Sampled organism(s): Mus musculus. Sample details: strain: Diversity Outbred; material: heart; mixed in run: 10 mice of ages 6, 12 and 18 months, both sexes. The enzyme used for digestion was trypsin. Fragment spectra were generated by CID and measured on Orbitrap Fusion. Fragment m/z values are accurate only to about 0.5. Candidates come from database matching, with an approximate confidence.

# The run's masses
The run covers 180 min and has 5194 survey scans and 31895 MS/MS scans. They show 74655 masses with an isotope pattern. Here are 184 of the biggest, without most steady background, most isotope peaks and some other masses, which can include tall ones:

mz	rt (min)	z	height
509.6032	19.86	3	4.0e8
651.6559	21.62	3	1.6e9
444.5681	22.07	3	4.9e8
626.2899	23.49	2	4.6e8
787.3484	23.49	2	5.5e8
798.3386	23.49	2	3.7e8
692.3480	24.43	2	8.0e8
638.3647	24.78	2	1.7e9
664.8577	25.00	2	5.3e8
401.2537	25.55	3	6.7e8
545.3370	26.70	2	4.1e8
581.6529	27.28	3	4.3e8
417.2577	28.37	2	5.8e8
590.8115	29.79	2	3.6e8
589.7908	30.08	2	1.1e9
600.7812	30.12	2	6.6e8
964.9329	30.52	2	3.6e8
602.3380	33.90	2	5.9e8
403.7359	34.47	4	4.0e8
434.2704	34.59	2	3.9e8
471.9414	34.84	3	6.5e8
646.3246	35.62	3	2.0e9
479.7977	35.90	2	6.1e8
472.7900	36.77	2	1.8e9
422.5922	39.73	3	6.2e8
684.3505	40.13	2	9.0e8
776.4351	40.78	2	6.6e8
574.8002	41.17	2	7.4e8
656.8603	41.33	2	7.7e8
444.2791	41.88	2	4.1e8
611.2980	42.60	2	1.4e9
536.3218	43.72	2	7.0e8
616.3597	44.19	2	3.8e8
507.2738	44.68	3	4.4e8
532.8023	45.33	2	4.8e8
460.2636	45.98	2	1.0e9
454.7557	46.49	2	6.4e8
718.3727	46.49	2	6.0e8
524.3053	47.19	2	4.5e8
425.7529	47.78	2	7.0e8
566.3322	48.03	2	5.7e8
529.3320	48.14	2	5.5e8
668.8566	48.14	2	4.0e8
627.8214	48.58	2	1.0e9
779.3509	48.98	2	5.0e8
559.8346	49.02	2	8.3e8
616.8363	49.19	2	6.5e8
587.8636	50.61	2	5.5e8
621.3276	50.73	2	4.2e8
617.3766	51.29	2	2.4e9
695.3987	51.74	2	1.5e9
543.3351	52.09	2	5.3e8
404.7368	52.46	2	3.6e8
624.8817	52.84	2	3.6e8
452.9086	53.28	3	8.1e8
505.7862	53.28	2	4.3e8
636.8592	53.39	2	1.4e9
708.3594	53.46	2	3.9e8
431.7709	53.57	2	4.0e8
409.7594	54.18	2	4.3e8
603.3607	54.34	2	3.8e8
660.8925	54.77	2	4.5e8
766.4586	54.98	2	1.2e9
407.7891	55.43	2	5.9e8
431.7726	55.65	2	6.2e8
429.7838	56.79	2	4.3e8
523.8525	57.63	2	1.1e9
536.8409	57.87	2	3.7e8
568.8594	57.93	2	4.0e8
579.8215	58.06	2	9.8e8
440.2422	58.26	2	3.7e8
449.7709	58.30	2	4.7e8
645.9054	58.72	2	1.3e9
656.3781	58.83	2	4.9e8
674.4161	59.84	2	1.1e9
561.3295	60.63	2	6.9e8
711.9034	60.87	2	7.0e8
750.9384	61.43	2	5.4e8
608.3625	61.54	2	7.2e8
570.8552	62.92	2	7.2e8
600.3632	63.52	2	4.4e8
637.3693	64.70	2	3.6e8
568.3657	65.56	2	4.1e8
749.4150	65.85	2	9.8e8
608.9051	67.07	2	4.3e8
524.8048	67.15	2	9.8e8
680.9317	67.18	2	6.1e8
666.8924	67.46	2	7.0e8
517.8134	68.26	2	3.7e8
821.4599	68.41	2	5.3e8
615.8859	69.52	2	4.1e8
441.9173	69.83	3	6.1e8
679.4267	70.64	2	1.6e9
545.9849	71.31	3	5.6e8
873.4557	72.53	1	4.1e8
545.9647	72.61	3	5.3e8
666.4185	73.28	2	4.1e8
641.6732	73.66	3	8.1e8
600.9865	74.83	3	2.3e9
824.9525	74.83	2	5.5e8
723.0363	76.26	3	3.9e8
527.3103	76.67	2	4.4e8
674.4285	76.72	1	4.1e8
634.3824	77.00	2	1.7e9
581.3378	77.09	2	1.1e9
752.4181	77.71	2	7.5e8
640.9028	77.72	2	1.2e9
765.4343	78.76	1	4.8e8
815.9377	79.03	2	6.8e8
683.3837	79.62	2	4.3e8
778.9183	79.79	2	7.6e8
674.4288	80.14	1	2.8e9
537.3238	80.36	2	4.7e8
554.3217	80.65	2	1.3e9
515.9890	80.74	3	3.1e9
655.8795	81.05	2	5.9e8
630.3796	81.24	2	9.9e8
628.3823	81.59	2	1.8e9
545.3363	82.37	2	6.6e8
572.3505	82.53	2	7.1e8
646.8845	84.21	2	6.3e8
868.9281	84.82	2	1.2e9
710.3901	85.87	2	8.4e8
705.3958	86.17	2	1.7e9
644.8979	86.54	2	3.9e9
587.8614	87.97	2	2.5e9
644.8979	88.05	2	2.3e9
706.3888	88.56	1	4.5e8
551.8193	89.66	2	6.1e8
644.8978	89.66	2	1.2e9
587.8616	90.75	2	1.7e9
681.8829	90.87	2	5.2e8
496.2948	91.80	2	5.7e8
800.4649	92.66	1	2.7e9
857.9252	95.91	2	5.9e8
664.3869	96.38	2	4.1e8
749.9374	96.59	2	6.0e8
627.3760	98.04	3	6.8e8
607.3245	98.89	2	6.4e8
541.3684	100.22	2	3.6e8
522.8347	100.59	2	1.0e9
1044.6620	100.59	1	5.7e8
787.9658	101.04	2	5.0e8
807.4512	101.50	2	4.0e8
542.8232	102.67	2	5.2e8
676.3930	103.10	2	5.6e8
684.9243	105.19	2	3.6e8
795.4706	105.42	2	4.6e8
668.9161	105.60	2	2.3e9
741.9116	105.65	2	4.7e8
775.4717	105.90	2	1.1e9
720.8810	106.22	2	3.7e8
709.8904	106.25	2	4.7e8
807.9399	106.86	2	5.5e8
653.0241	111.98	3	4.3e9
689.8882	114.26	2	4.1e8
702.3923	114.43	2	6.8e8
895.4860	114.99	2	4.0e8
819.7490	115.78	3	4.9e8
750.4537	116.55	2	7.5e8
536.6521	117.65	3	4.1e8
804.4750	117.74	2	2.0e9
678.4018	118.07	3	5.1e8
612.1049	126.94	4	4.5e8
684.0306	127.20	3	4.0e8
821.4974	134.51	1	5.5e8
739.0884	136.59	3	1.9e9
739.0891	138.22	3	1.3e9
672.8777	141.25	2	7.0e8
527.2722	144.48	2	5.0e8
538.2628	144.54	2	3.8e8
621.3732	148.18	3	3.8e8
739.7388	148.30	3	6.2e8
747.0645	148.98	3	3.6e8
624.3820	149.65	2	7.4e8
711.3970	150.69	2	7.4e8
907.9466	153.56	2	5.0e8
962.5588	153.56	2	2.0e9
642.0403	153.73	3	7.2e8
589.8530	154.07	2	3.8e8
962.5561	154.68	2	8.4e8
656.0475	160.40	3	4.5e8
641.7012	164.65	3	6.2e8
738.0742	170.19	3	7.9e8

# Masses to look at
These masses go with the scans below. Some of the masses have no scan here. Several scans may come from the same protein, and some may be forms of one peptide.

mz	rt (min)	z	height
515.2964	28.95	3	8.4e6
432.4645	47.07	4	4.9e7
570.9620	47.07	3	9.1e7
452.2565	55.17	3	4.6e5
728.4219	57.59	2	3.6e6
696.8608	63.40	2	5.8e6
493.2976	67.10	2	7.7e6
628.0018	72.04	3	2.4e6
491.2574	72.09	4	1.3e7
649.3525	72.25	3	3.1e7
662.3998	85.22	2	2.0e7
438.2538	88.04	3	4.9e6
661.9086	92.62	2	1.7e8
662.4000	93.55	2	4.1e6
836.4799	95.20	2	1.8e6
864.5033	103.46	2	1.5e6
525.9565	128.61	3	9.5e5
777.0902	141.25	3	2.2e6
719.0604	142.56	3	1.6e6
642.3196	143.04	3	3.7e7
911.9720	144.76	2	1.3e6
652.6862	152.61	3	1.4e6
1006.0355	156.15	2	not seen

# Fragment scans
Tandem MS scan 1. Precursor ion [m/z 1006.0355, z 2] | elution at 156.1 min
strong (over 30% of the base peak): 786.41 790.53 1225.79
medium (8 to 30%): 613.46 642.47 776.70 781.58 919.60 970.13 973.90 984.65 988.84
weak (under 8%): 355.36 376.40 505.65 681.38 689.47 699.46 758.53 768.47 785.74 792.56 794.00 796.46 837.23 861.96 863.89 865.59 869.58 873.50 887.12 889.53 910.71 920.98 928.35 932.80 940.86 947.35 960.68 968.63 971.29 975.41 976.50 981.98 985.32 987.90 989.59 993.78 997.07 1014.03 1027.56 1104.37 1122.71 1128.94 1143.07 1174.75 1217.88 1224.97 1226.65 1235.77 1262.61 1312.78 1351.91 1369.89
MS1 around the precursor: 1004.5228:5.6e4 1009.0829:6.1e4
Possible identities:
1) [Acetyl]-MEEPLGSPPAALSALEK[TMT6plex]: 99%
From: RILP-like protein 1 (Rilpl1, Q9JJC6)
Fragment matches: 376.40 y1, 689.47 y4, 776.70 y5, 889.53 y6, 960.68 y7, 1225.79 y10, 613.46 y10(2+), 1312.78 y11, 1369.89 y12, 790.53 y14(2+), 919.60 y16(2+), 642.47 b5, 699.46 b6, 786.41 b7, 1122.71 b11, 1235.77 b12, 1351.91 y12-H2O, 781.58 y14-H2O(2+), 681.38 b6-H2O, 768.47 b7-H2O, 865.59 b8-H2O, 1226.65 y10 13C

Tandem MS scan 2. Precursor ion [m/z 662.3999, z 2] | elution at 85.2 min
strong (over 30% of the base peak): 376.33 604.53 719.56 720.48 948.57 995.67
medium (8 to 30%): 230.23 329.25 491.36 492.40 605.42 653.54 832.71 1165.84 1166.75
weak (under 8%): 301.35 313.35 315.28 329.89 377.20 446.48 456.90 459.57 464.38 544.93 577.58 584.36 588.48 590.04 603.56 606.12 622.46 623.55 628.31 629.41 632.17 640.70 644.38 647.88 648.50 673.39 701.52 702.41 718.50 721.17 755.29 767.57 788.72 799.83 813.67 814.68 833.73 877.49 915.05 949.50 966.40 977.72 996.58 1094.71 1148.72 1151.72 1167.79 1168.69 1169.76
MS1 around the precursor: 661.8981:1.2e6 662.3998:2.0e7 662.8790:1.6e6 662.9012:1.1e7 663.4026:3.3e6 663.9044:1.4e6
Possible identities:
1) [TMT6plex]-VYIN[Deamidated]LDK[TMT6plex]: 99%
From: NADH dehydrogenase [ubiquinone] iron-sulfur protein 6, mitochondrial (Ndufs6, P52503)
Fragment matches: 376.33 y1, 491.36 y2, 604.53 y3, 719.56 y4, 832.71 y5, 995.67 y6, 329.25 b1, 492.40 b2, 605.42 b3, 720.48 b4, 948.57 b6, 814.68 y5-H2O, 301.35 a1, 464.38 a2, 577.58 a3, 653.54 prec-H2O(2+), 377.20 y1 13C, 833.73 y5 13C, 949.50 b6 13C, 996.58 y6 13C

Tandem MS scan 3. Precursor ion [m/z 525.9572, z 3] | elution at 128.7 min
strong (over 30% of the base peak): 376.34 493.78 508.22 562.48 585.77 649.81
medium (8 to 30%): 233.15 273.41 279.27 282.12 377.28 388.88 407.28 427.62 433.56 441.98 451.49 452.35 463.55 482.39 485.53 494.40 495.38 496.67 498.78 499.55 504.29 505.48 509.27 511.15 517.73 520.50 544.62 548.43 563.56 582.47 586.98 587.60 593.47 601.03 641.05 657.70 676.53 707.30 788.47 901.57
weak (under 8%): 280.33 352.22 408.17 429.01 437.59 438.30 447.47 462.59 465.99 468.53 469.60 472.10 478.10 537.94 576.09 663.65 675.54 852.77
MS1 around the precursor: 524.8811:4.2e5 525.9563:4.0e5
Possible identities:
1) YDQLMHLLWK[TMT6plex]: 99%
From: NADH-ubiquinone oxidoreductase chain 1 (Mtnd1, P03888)
Fragment matches: 376.34 y1, 562.48 y2, 675.54 y3, 463.55 y5(2+), 585.77 y7(2+), 649.81 y8(2+), 433.56 y8(3+), 707.30 y9(2+), 279.27 b2, 407.28 b3, 901.57 b7, 451.49 b7(2+), 508.22 b8(2+), 601.03 b9(2+), 788.47 b6 or y4, 377.28 y1 13C, 563.56 y2 13C

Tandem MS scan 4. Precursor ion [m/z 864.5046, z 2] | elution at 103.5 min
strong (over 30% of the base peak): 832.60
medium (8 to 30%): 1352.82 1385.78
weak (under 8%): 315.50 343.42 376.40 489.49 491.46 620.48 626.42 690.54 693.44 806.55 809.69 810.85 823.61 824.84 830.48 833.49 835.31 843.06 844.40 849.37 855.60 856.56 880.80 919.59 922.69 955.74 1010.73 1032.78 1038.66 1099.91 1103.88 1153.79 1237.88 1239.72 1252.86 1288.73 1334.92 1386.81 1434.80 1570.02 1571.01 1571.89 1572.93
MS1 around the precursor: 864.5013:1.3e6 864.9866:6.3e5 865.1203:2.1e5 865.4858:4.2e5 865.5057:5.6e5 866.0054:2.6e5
Possible identities:
1) [TMT6plex]-LPANALLGEEN[Deamidated]K[TMT6plex]: 99%
From: Long-chain specific acyl-CoA dehydrogenase, mitochondrial (Acadl, P51174)
Fragment matches: 376.40 y1, 491.46 y2, 620.48 y3, 806.55 y5, 919.59 y6, 1032.78 y7, 1385.78 y11, 693.44 y11(2+), 343.42 b1, 922.69 b7, 1237.88 b10, 1352.82 b11, 855.60 prec-H2O(2+), 1386.81 y11 13C

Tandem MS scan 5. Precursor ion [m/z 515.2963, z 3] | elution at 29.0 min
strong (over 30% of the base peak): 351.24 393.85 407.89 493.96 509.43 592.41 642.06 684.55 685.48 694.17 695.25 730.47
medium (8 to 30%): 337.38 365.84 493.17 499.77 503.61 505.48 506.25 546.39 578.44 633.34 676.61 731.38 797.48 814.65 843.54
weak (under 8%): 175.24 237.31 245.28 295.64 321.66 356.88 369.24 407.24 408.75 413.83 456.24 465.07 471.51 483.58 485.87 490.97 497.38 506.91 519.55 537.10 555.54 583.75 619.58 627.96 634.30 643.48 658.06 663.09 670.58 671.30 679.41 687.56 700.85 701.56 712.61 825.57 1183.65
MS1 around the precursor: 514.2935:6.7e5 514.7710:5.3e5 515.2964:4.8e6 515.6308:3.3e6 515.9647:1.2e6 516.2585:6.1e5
Possible identities:
1) [TMT6plex]-SRVEIPSGQVSR: 99%
From: Xin actin-binding repeat-containing protein 1 (Xirp1, O70373)
Fragment matches: 175.24 y1, 546.39 y5, 633.34 y6, 730.47 y7, 365.84 y7(2+), 843.54 y8, 237.31 b2(2+), 701.56 b4, 351.24 b4(2+), 814.65 b5, 407.89 b5(2+), 499.77 b7(2+), 1183.65 b9, 592.41 b9(2+), 642.06 b10(2+), 685.48 b11(2+), 825.57 y8-H2O, 797.48 b5-NH3, 676.61 b11-H2O(2+), 509.43 prec-H2O(3+), 634.30 y6 13C, 731.38 y7 13C

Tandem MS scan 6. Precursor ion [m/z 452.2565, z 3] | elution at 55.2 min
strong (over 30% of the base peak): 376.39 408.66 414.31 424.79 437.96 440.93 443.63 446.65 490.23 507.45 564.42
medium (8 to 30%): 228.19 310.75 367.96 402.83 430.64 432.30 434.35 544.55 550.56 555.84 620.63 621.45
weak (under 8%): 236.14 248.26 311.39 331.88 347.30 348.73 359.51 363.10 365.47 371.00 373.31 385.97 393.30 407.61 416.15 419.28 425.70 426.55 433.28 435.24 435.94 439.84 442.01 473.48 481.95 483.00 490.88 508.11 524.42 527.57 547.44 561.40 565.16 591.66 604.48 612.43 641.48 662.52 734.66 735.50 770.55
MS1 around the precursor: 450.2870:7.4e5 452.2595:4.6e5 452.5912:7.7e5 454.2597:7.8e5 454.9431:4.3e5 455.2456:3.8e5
Possible identities:
1) [TMT6plex]-NYLNMNK[TMT6plex]: 98%
From: Beta-galactoside alpha-2,6-sialyltransferase 1 (St6gal1, Q64685)
Fragment matches: 376.39 y1, 424.79 y5(2+), 507.45 b2, 620.63 b3, 367.96 b4(2+), 490.23 y2 or b6(2+), 446.65 prec-H2O(3+)

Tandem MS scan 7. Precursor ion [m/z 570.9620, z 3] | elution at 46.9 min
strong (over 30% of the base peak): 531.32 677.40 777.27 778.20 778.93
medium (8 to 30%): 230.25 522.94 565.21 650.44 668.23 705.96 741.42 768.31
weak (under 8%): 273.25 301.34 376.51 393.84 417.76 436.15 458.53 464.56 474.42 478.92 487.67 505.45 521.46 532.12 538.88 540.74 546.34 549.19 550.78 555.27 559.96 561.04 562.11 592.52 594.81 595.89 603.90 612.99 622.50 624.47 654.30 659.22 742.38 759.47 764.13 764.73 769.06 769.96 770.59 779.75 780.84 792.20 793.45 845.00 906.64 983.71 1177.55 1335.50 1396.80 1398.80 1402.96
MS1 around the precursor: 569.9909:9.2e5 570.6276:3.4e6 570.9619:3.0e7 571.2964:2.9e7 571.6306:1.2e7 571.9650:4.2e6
Possible identities: unidentified

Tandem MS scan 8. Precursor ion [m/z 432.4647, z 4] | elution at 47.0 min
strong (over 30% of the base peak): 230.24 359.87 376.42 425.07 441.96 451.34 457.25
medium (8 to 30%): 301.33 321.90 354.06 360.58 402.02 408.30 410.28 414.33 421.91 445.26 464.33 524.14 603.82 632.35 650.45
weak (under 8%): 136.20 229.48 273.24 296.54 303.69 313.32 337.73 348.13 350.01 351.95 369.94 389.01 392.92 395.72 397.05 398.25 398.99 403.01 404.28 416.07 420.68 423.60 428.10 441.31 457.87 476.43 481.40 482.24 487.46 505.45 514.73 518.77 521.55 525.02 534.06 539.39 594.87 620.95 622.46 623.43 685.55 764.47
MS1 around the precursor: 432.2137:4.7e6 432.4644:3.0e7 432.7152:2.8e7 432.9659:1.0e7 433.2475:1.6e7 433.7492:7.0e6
Possible identities: unknown

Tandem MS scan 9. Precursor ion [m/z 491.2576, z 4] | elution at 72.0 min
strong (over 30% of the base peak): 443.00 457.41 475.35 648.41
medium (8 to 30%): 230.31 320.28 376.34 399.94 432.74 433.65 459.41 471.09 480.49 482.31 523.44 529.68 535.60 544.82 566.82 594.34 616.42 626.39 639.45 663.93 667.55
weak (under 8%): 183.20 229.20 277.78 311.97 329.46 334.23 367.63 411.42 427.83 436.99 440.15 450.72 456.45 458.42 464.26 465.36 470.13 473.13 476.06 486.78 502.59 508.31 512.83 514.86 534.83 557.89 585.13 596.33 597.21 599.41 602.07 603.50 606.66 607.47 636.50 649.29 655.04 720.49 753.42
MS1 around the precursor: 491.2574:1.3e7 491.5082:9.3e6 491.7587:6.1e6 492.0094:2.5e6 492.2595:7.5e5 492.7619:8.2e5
Possible identities:
1) [TMT6plex]-VQPIYGGTNEIM[Oxidation]K[TMT6plex] plus a calcium ion in place of two protons (+37.947 Da), site not determined: 90%
From: Long-chain specific acyl-CoA dehydrogenase, mitochondrial (Acadl, P51174)
Fragment matches: 376.34 y1, 523.44 y2, 636.50 y3, 459.41 y5(2+), 566.82 y8(2+), 648.41 y9(2+), 329.46 b1, 457.41 b2, 667.55 b4, 663.93 b10(2+), 639.45 y9-H2O(2+) or a4, 458.42 b2 13C

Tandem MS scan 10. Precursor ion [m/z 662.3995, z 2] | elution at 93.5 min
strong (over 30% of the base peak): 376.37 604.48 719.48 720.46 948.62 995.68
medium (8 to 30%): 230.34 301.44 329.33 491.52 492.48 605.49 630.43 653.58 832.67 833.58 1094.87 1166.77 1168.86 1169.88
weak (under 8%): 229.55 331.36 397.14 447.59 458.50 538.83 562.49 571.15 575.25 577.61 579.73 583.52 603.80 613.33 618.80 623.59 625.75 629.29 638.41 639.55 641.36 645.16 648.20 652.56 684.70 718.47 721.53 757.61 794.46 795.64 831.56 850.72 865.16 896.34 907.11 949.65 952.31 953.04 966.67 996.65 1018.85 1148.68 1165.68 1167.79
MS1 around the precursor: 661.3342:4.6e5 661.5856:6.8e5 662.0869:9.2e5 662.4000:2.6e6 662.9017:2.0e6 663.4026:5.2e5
The same precursor as scan 2, but 8 min later. Recurring here: that scan's b4, b6, y1, y2, y3, y4, y5 and y6.
Possible identities:
1) [TMT6plex]-VYIN[Deamidated]LDK[TMT6plex]: 99%
From: NADH dehydrogenase [ubiquinone] iron-sulfur protein 6, mitochondrial (Ndufs6, P52503)
Fragment matches: 376.37 y1, 491.52 y2, 604.48 y3, 719.48 y4, 832.67 y5, 995.68 y6, 329.33 b1, 492.48 b2, 605.49 b3, 720.46 b4, 833.58 b5, 948.62 b6, 301.44 a1, 577.61 a3, 653.58 prec-H2O(2+), 721.53 b4 13C, 949.65 b6 13C, 996.65 y6 13C

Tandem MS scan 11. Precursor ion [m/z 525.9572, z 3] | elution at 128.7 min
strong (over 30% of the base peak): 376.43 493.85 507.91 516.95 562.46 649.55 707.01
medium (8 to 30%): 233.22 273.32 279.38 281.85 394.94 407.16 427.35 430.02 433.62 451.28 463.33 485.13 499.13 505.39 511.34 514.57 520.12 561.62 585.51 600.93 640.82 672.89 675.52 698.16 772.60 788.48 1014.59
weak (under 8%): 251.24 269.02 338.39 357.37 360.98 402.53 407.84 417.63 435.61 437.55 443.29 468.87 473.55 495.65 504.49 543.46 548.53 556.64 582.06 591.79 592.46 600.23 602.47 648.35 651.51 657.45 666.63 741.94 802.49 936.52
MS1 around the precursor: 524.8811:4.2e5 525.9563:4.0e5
The same precursor as scan 3 and at about the same time. The peaks in common include that scan's y1, y2, y3, y5(2+), y7(2+), y8(2+), y8(3+) and y9(2+).
Possible identities:
1) YDQLMHLLWK[TMT6plex]: 99%
From: NADH-ubiquinone oxidoreductase chain 1 (Mtnd1, P03888)
Fragment matches: 376.43 y1, 562.46 y2, 281.85 y2(2+), 675.52 y3, 338.39 y3(2+), 463.33 y5(2+), 585.51 y7(2+), 649.55 y8(2+), 433.62 y8(3+), 707.01 y9(2+), 407.16 b3, 651.51 b5, 451.28 b7(2+), 1014.59 b8, 507.91 b8(2+), 600.93 b9(2+), 657.45 y3-H2O, 698.16 y9-H2O(2+), 499.13 b8-H2O(2+), 251.24 a2, 394.94 b6(2+) or y4(2+), 788.48 b6 or y4

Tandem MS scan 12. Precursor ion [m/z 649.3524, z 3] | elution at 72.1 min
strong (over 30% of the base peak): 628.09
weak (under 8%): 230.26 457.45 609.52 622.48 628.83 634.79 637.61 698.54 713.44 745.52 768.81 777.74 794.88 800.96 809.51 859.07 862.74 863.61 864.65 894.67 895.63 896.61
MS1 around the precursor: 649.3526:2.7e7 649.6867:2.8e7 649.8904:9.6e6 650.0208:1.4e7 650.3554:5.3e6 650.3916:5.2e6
Possible identities:
1) [TMT6plex]-VQPIYGGTNEIM[Oxidation]K[TMT6plex] plus a sodium ion in place of a proton (+21.982 Da), site not determined: 25%
From: Long-chain specific acyl-CoA dehydrogenase, mitochondrial (Acadl, P51174), if the peptide is right
Fragment matches: 745.52 y11(2+), 809.51 y12(2+)

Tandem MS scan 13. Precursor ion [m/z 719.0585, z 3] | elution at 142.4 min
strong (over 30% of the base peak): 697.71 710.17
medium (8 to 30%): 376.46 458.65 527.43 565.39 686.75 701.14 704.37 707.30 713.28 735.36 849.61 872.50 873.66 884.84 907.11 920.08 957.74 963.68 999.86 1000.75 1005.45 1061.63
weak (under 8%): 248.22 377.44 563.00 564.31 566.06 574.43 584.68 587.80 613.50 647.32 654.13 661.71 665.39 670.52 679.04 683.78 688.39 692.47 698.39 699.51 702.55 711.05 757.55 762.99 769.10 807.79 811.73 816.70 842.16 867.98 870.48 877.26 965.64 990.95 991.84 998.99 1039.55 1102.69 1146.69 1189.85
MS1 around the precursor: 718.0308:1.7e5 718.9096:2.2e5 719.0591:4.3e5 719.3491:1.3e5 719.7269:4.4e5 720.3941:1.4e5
Possible identities: unidentified

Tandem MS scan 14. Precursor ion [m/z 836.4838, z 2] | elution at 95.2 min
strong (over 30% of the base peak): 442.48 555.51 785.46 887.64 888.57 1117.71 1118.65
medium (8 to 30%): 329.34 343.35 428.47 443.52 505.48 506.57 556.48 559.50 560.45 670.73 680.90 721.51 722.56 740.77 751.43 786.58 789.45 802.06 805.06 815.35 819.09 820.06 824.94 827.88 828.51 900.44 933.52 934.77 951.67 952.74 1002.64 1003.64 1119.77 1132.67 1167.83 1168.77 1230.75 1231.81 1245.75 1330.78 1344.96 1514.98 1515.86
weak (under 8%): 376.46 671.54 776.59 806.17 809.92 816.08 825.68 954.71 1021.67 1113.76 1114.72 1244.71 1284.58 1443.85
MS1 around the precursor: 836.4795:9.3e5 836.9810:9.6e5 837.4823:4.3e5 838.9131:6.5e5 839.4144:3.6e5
Possible identities:
1) [TMT6plex]-LVLPSPDTDEK[TMT6plex]: 70%
From: Stalled ribosome sensor GCN1 (Gcn1, E9PVA8), if the peptide is right
Fragment matches: 376.46 y1, 505.48 y2, 721.51 y4, 933.52 y6, 1117.71 y8, 559.50 y8(2+), 1230.75 y9, 343.35 b1, 442.48 b2, 555.51 b3, 951.67 b7, 1167.83 b9, 1002.64 y7-H2O, 827.88 prec-H2O(2+), 443.52 b2 13C, 506.57 y2 13C, 556.48 b3 13C

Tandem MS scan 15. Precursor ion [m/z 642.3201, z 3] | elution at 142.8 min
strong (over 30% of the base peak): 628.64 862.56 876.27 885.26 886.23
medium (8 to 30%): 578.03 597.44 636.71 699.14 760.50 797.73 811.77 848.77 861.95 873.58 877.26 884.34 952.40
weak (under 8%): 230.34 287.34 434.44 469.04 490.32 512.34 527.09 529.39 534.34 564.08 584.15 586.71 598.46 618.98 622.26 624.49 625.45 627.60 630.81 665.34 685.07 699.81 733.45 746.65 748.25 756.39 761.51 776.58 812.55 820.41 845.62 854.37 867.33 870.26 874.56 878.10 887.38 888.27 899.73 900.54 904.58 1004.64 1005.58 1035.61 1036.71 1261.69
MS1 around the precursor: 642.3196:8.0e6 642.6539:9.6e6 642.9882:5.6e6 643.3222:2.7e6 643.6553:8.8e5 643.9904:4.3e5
Possible identities:
1) [TMT6plex]-GFYYLMQELPQER with a sodium ion in place of a proton (+21.982 Da) (unlocalised): 40%
From: Long-chain specific acyl-CoA dehydrogenase, mitochondrial (Acadl, P51174), if the peptide is right
Fragment matches: 529.39 y4, 527.09 y8(2+), 746.65 y11(2+), 434.44 b2, 597.44 b3, 760.50 b4, 873.58 b5, 1004.64 b6, 699.14 b9(2+), 811.77 b11(2+), 876.27 b12(2+), 512.34 y4-NH3, 624.49 y5-H2O, 625.45 y5-NH3, 636.71 prec-H2O(3+), 598.46 b3 13C, 761.51 b4 13C, 874.56 b5 13C, 1005.58 b6 13C

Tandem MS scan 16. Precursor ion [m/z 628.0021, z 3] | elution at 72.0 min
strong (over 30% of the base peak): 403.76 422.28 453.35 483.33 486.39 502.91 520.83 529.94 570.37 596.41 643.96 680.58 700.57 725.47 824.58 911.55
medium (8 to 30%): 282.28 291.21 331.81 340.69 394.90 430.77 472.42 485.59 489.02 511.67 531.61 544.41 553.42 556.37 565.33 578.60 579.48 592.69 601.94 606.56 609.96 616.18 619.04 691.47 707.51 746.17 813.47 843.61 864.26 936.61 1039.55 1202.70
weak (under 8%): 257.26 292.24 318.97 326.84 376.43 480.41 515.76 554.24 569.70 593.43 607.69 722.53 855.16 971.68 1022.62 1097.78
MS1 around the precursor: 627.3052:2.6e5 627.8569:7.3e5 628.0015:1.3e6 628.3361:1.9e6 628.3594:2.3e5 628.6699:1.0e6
Possible identities:
1) [TMT6plex]-LHTVYQSVELPETH: 99%
From: Short-chain specific acyl-CoA dehydrogenase, mitochondrial (Acads, Q07417)
Fragment matches: 257.26 y2, 483.33 y4, 596.41 y5, 725.47 y6, 824.58 y7, 911.55 y8, 1039.55 y9, 1202.70 y10, 601.94 y10(2+), 480.41 b2, 291.21 b3(2+), 680.58 b4, 843.61 b5, 422.28 b5(2+), 971.68 b6, 486.39 b6(2+), 529.94 b7(2+), 579.48 b8(2+), 643.96 b9(2+), 700.57 b10(2+), 813.47 b12(2+), 864.26 b13(2+), 707.51 y6-H2O, 1022.62 y9-NH3, 691.47 b10-H2O(2+), 855.16 b13-H2O(2+), 553.42 a3

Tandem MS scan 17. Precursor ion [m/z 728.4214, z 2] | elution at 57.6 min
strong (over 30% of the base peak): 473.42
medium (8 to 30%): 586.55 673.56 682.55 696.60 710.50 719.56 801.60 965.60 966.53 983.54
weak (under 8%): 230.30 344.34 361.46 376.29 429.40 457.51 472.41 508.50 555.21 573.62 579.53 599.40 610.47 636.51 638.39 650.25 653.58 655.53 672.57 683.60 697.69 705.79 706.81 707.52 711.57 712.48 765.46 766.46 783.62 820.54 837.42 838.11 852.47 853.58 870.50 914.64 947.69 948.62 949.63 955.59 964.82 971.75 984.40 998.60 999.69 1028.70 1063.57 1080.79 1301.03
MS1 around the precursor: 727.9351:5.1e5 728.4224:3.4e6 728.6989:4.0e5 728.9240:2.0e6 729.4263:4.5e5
Possible identities:
1) ALNEGGLQSIPK[TMT6plex]: 99%
From: Electron transfer flavoprotein-ubiquinone oxidoreductase, mitochondrial (Etfdh, Q921G7)
Fragment matches: 376.29 y1, 473.42 y2, 586.55 y3, 673.56 y4, 801.60 y5, 1028.70 y8, 579.53 y9(2+), 636.51 y10(2+), 870.50 b9, 983.54 b10, 638.39 b7-NH3, 766.46 b8-NH3, 853.58 b9-NH3, 965.60 b10-H2O, 719.56 prec-H2O(2+), 984.40 b10 13C

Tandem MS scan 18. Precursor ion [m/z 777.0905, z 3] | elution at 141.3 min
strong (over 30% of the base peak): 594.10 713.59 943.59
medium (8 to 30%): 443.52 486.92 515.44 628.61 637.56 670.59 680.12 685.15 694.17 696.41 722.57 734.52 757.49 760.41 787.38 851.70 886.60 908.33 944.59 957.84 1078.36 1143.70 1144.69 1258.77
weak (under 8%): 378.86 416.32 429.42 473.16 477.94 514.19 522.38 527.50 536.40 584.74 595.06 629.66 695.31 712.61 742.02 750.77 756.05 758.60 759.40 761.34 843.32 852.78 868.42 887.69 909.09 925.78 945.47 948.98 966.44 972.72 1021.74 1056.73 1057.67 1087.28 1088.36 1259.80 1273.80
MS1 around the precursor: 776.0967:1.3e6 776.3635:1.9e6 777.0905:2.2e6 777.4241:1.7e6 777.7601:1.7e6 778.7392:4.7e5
Possible identities:
1) [TMT6plex]-RQLEESVDSLGEELVQLR: 99%
From: Kinesin-1 heavy chain (Kif5b, Q61768)
Fragment matches: 416.32 y3, 515.44 y4, 757.49 y6, 886.60 y7, 943.59 y8, 1056.73 y9, 1143.70 y10, 1258.77 y11, 378.86 b4(2+), 443.52 b5(2+), 486.92 b6(2+), 536.40 b7(2+), 594.10 b8(2+), 1273.80 b9, 637.56 b9(2+), 694.17 b10(2+), 722.57 b11(2+), 851.70 b13(2+), 957.84 b15(2+), 1021.74 b16(2+), 1078.36 b17(2+), 670.59 y12-H2O(2+), 685.15 b10-H2O(2+), 713.59 b11-H2O(2+), 628.61 y5 or b9-H2O(2+), 787.38 y14(2+) or b12(2+), 908.33 b14(2+) or y16(2+), 758.60 y6 13C, 887.69 y7 13C, 944.59 y8 13C, 1057.67 y9 13C, 1144.69 y10 13C, 1259.80 y11 13C

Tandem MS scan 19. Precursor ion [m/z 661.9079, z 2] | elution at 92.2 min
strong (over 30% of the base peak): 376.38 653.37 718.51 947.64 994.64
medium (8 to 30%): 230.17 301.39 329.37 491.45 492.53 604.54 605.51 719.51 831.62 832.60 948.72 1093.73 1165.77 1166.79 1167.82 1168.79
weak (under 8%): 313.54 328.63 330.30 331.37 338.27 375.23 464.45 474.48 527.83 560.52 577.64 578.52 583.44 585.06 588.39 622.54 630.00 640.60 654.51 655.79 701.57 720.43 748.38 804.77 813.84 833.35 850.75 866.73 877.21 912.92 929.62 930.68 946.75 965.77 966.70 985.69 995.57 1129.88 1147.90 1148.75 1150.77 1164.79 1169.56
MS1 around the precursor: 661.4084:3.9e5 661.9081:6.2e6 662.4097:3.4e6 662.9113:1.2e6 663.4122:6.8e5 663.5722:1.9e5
Relative to scan 10, the neutral mass is about 0.98 Da lighter. Recurring here: scan 10's b1, b2, b3, y1, y2 and y3.
Possible identities:
1) [TMT6plex]-VYINLDK[TMT6plex]: 99%
From: NADH dehydrogenase [ubiquinone] iron-sulfur protein 6, mitochondrial (Ndufs6, P52503)
Fragment matches: 376.38 y1, 491.45 y2, 604.54 y3, 718.51 y4, 831.62 y5, 994.64 y6, 329.37 b1, 492.53 b2, 605.51 b3, 947.64 b6, 930.68 b6-NH3, 301.39 a1, 464.45 a2, 653.37 prec-H2O(2+), 948.72 b6 13C, 995.57 y6 13C

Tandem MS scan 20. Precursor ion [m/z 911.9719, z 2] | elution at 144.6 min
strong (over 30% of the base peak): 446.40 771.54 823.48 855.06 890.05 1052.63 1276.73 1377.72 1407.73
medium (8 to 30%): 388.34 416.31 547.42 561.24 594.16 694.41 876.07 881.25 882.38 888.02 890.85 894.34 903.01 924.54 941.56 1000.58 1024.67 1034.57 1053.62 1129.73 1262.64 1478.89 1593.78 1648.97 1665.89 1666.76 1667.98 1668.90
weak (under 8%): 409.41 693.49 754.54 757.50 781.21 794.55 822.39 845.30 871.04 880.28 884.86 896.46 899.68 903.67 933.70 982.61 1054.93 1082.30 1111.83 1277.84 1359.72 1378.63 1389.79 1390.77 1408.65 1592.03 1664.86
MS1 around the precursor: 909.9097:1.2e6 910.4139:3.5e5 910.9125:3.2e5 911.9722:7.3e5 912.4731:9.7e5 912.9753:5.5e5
Possible identities:
1) [TMT6plex]-WMFETQPLDTLGR: 99%
From: Xin actin-binding repeat-containing protein 1 (Xirp1, O70373)
Fragment matches: 446.40 y4, 561.24 y5, 771.54 y7, 899.68 y8, 1000.58 y9, 1129.73 y10, 1276.73 y11, 1407.73 y12, 416.31 b1, 547.42 b2, 694.41 b3, 823.48 b4, 924.54 b5, 1052.63 b6, 1262.64 b8, 1377.72 b9, 1478.89 b10, 1592.03 b11, 1648.97 b12, 754.54 y7-NH3, 982.61 y9-H2O, 1389.79 y12-H2O, 1034.57 b6-H2O, 1359.72 b9-H2O, 388.34 a1, 896.46 a5, 903.01 prec-H2O(2+), 1053.62 b6 13C, 1277.84 y11 13C, 1378.63 b9 13C, 1408.65 y12 13C

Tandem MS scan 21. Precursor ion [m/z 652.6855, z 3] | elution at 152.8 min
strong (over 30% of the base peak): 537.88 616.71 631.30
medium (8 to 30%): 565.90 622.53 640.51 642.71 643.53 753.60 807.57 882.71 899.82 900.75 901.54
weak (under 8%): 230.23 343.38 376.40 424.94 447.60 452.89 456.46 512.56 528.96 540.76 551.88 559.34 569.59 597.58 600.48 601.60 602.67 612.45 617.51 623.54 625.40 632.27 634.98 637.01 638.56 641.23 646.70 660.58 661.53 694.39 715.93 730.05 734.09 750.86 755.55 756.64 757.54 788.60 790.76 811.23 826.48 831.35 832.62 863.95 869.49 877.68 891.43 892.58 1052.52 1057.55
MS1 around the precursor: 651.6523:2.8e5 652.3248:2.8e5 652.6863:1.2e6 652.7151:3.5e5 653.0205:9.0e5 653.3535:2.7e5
Possible identities:
1) [TMT6plex]-LLIALEPEAASVYC[Carbamidomethyl]R and a sodium ion in place of a proton (+21.982 Da), position not fixed by the fragments: 90%
From: Heat shock 70 kDa protein 12B (Hspa12b, Q9CZJ2)
Fragment matches: 755.55 y6, 826.48 y7, 537.88 y9(2+), 694.39 y12(2+), 807.57 y14(2+), 343.38 b1, 456.46 b2, 569.59 b3, 640.51 b4, 753.60 b5, 882.71 b6, 565.90 b8(2+), 637.01 b10(2+), 730.05 b12(2+), 622.53 b4-H2O, 623.54 b4-H2O 13C

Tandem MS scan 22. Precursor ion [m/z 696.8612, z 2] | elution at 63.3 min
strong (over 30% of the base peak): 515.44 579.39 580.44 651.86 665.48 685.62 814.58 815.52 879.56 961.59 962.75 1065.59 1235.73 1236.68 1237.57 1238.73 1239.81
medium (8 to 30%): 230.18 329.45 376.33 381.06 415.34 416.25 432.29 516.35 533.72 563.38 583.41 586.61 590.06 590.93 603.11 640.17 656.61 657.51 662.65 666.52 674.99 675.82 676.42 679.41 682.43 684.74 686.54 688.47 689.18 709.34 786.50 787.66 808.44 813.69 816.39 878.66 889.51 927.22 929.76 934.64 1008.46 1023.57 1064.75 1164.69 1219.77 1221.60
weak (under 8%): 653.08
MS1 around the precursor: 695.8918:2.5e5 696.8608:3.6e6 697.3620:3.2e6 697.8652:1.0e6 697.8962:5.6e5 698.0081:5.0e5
Possible identities:
1) [TMT6plex]-VGEAVEFPC[Carbamidomethyl]R: 99%
From: Butyrophilin-like protein 9 (Btnl9, Q8BJE2)
Fragment matches: 432.29 y3, 579.39 y4, 878.66 y7, 329.45 b1, 515.44 b3, 685.62 b5, 814.58 b6, 961.59 b7, 686.54 b5 13C

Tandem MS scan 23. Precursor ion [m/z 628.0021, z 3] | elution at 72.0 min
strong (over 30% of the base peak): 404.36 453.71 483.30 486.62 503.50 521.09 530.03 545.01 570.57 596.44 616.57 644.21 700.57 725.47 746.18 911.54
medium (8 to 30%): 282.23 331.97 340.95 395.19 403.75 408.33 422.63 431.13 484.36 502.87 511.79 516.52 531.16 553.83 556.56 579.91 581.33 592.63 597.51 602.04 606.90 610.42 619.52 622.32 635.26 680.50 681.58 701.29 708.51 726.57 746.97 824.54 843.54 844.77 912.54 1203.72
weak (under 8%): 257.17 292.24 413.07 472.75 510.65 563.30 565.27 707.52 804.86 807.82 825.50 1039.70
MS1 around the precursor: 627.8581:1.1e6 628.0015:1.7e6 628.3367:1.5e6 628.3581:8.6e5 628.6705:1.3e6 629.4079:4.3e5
Same precursor as scan 16 and at about the same time. Shared peaks include that scan's y2, y4, y5, y6, y7, y8, y9 and y10(2+).
Possible identities:
1) [TMT6plex]-LHTVYQSVELPETH: 99%
From: Short-chain specific acyl-CoA dehydrogenase, mitochondrial (Acads, Q07417)
Fragment matches: 257.17 y2, 483.30 y4, 596.44 y5, 725.47 y6, 824.54 y7, 413.07 y7(2+), 911.54 y8, 1039.70 y9, 602.04 y10(2+), 581.33 b3, 680.50 b4, 340.95 b4(2+), 843.54 b5, 422.63 b5(2+), 486.62 b6(2+), 530.03 b7(2+), 644.21 b9(2+), 700.57 b10(2+), 707.52 y6-H2O, 563.30 b3-H2O, 570.57 b8-H2O(2+), 622.32 prec-H2O(3+), 484.36 y4 13C, 597.51 y5 13C, 681.58 b4 13C, 726.57 y6 13C, 912.54 y8 13C

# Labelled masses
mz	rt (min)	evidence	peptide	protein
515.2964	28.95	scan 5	[TMT6plex]-SRVEIPSGQVSR	Xirp1
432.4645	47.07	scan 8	unknown	-
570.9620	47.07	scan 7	unknown	-
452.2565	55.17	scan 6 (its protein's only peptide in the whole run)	[TMT6plex]-NYLNMNK[TMT6plex]	St6gal1 (rests on one peptide)
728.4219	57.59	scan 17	ALNEGGLQSIPK[TMT6plex]	Etfdh
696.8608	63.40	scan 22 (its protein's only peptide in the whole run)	[TMT6plex]-VGEAVEFPC[Carbamidomethyl]R	Btnl9 (rests on one peptide)
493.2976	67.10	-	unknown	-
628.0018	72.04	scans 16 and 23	[TMT6plex]-LHTVYQSVELPETH	Acads
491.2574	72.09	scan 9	[TMT6plex]-VQPIYGGTNEIM[Oxidation]K[TMT6plex] with a calcium ion in place of two protons (+37.947 Da) (unlocalised)	Acadl
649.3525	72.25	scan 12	[TMT6plex]-VQPIYGGTNEIM[Oxidation]K[TMT6plex] and a sodium ion in place of a proton (+21.982 Da), position not fixed by the fragments (only a guess)	Acadl, if the peptide is right
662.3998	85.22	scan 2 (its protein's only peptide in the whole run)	[TMT6plex]-VYIN[Deamidated]LDK[TMT6plex]	Ndufs6 (rests on one peptide)
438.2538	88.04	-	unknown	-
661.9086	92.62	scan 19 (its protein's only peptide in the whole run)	[TMT6plex]-VYINLDK[TMT6plex]	Ndufs6 (rests on one peptide)
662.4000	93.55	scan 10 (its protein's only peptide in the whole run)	[TMT6plex]-VYIN[Deamidated]LDK[TMT6plex]	Ndufs6 (rests on one peptide)
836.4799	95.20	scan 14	[TMT6plex]-LVLPSPDTDEK[TMT6plex] (uncertain)	Gcn1, if the peptide is right
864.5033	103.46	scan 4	[TMT6plex]-LPANALLGEEN[Deamidated]K[TMT6plex]	Acadl
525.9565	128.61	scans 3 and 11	YDQLMHLLWK[TMT6plex]	Mtnd1
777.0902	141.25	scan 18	[TMT6plex]-RQLEESVDSLGEELVQLR	Kif5b
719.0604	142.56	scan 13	unknown	-
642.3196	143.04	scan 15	[TMT6plex]-GFYYLMQELPQER with a sodium ion in place of a proton (+21.982 Da); the site is not settled (only a guess)	Acadl, if the peptide is right
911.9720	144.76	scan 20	[TMT6plex]-WMFETQPLDTLGR	Xirp1
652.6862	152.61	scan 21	[TMT6plex]-LLIALEPEAASVYC[Carbamidomethyl]R, carrying a sodium ion in place of a proton (+21.982 Da) at an undetermined site	Hspa12b
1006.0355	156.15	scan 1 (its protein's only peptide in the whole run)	[Acetyl]-MEEPLGSPPAALSALEK[TMT6plex]	Rilpl1 (rests on one peptide)

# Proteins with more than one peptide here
- Scans 4 and 9: 2 peptides of Long-chain specific acyl-CoA dehydrogenase, mitochondrial (Acadl, P51174). These scans cover residues 268-279 and 407-419 of its 430 residues. Scans 12 and 15 may belong here too.
- Scans 5 and 20: 2 peptides of Xin actin-binding repeat-containing protein 1 (Xirp1, O70373). These scans cover residues 518-530 and 688-699 of its 1129 residues.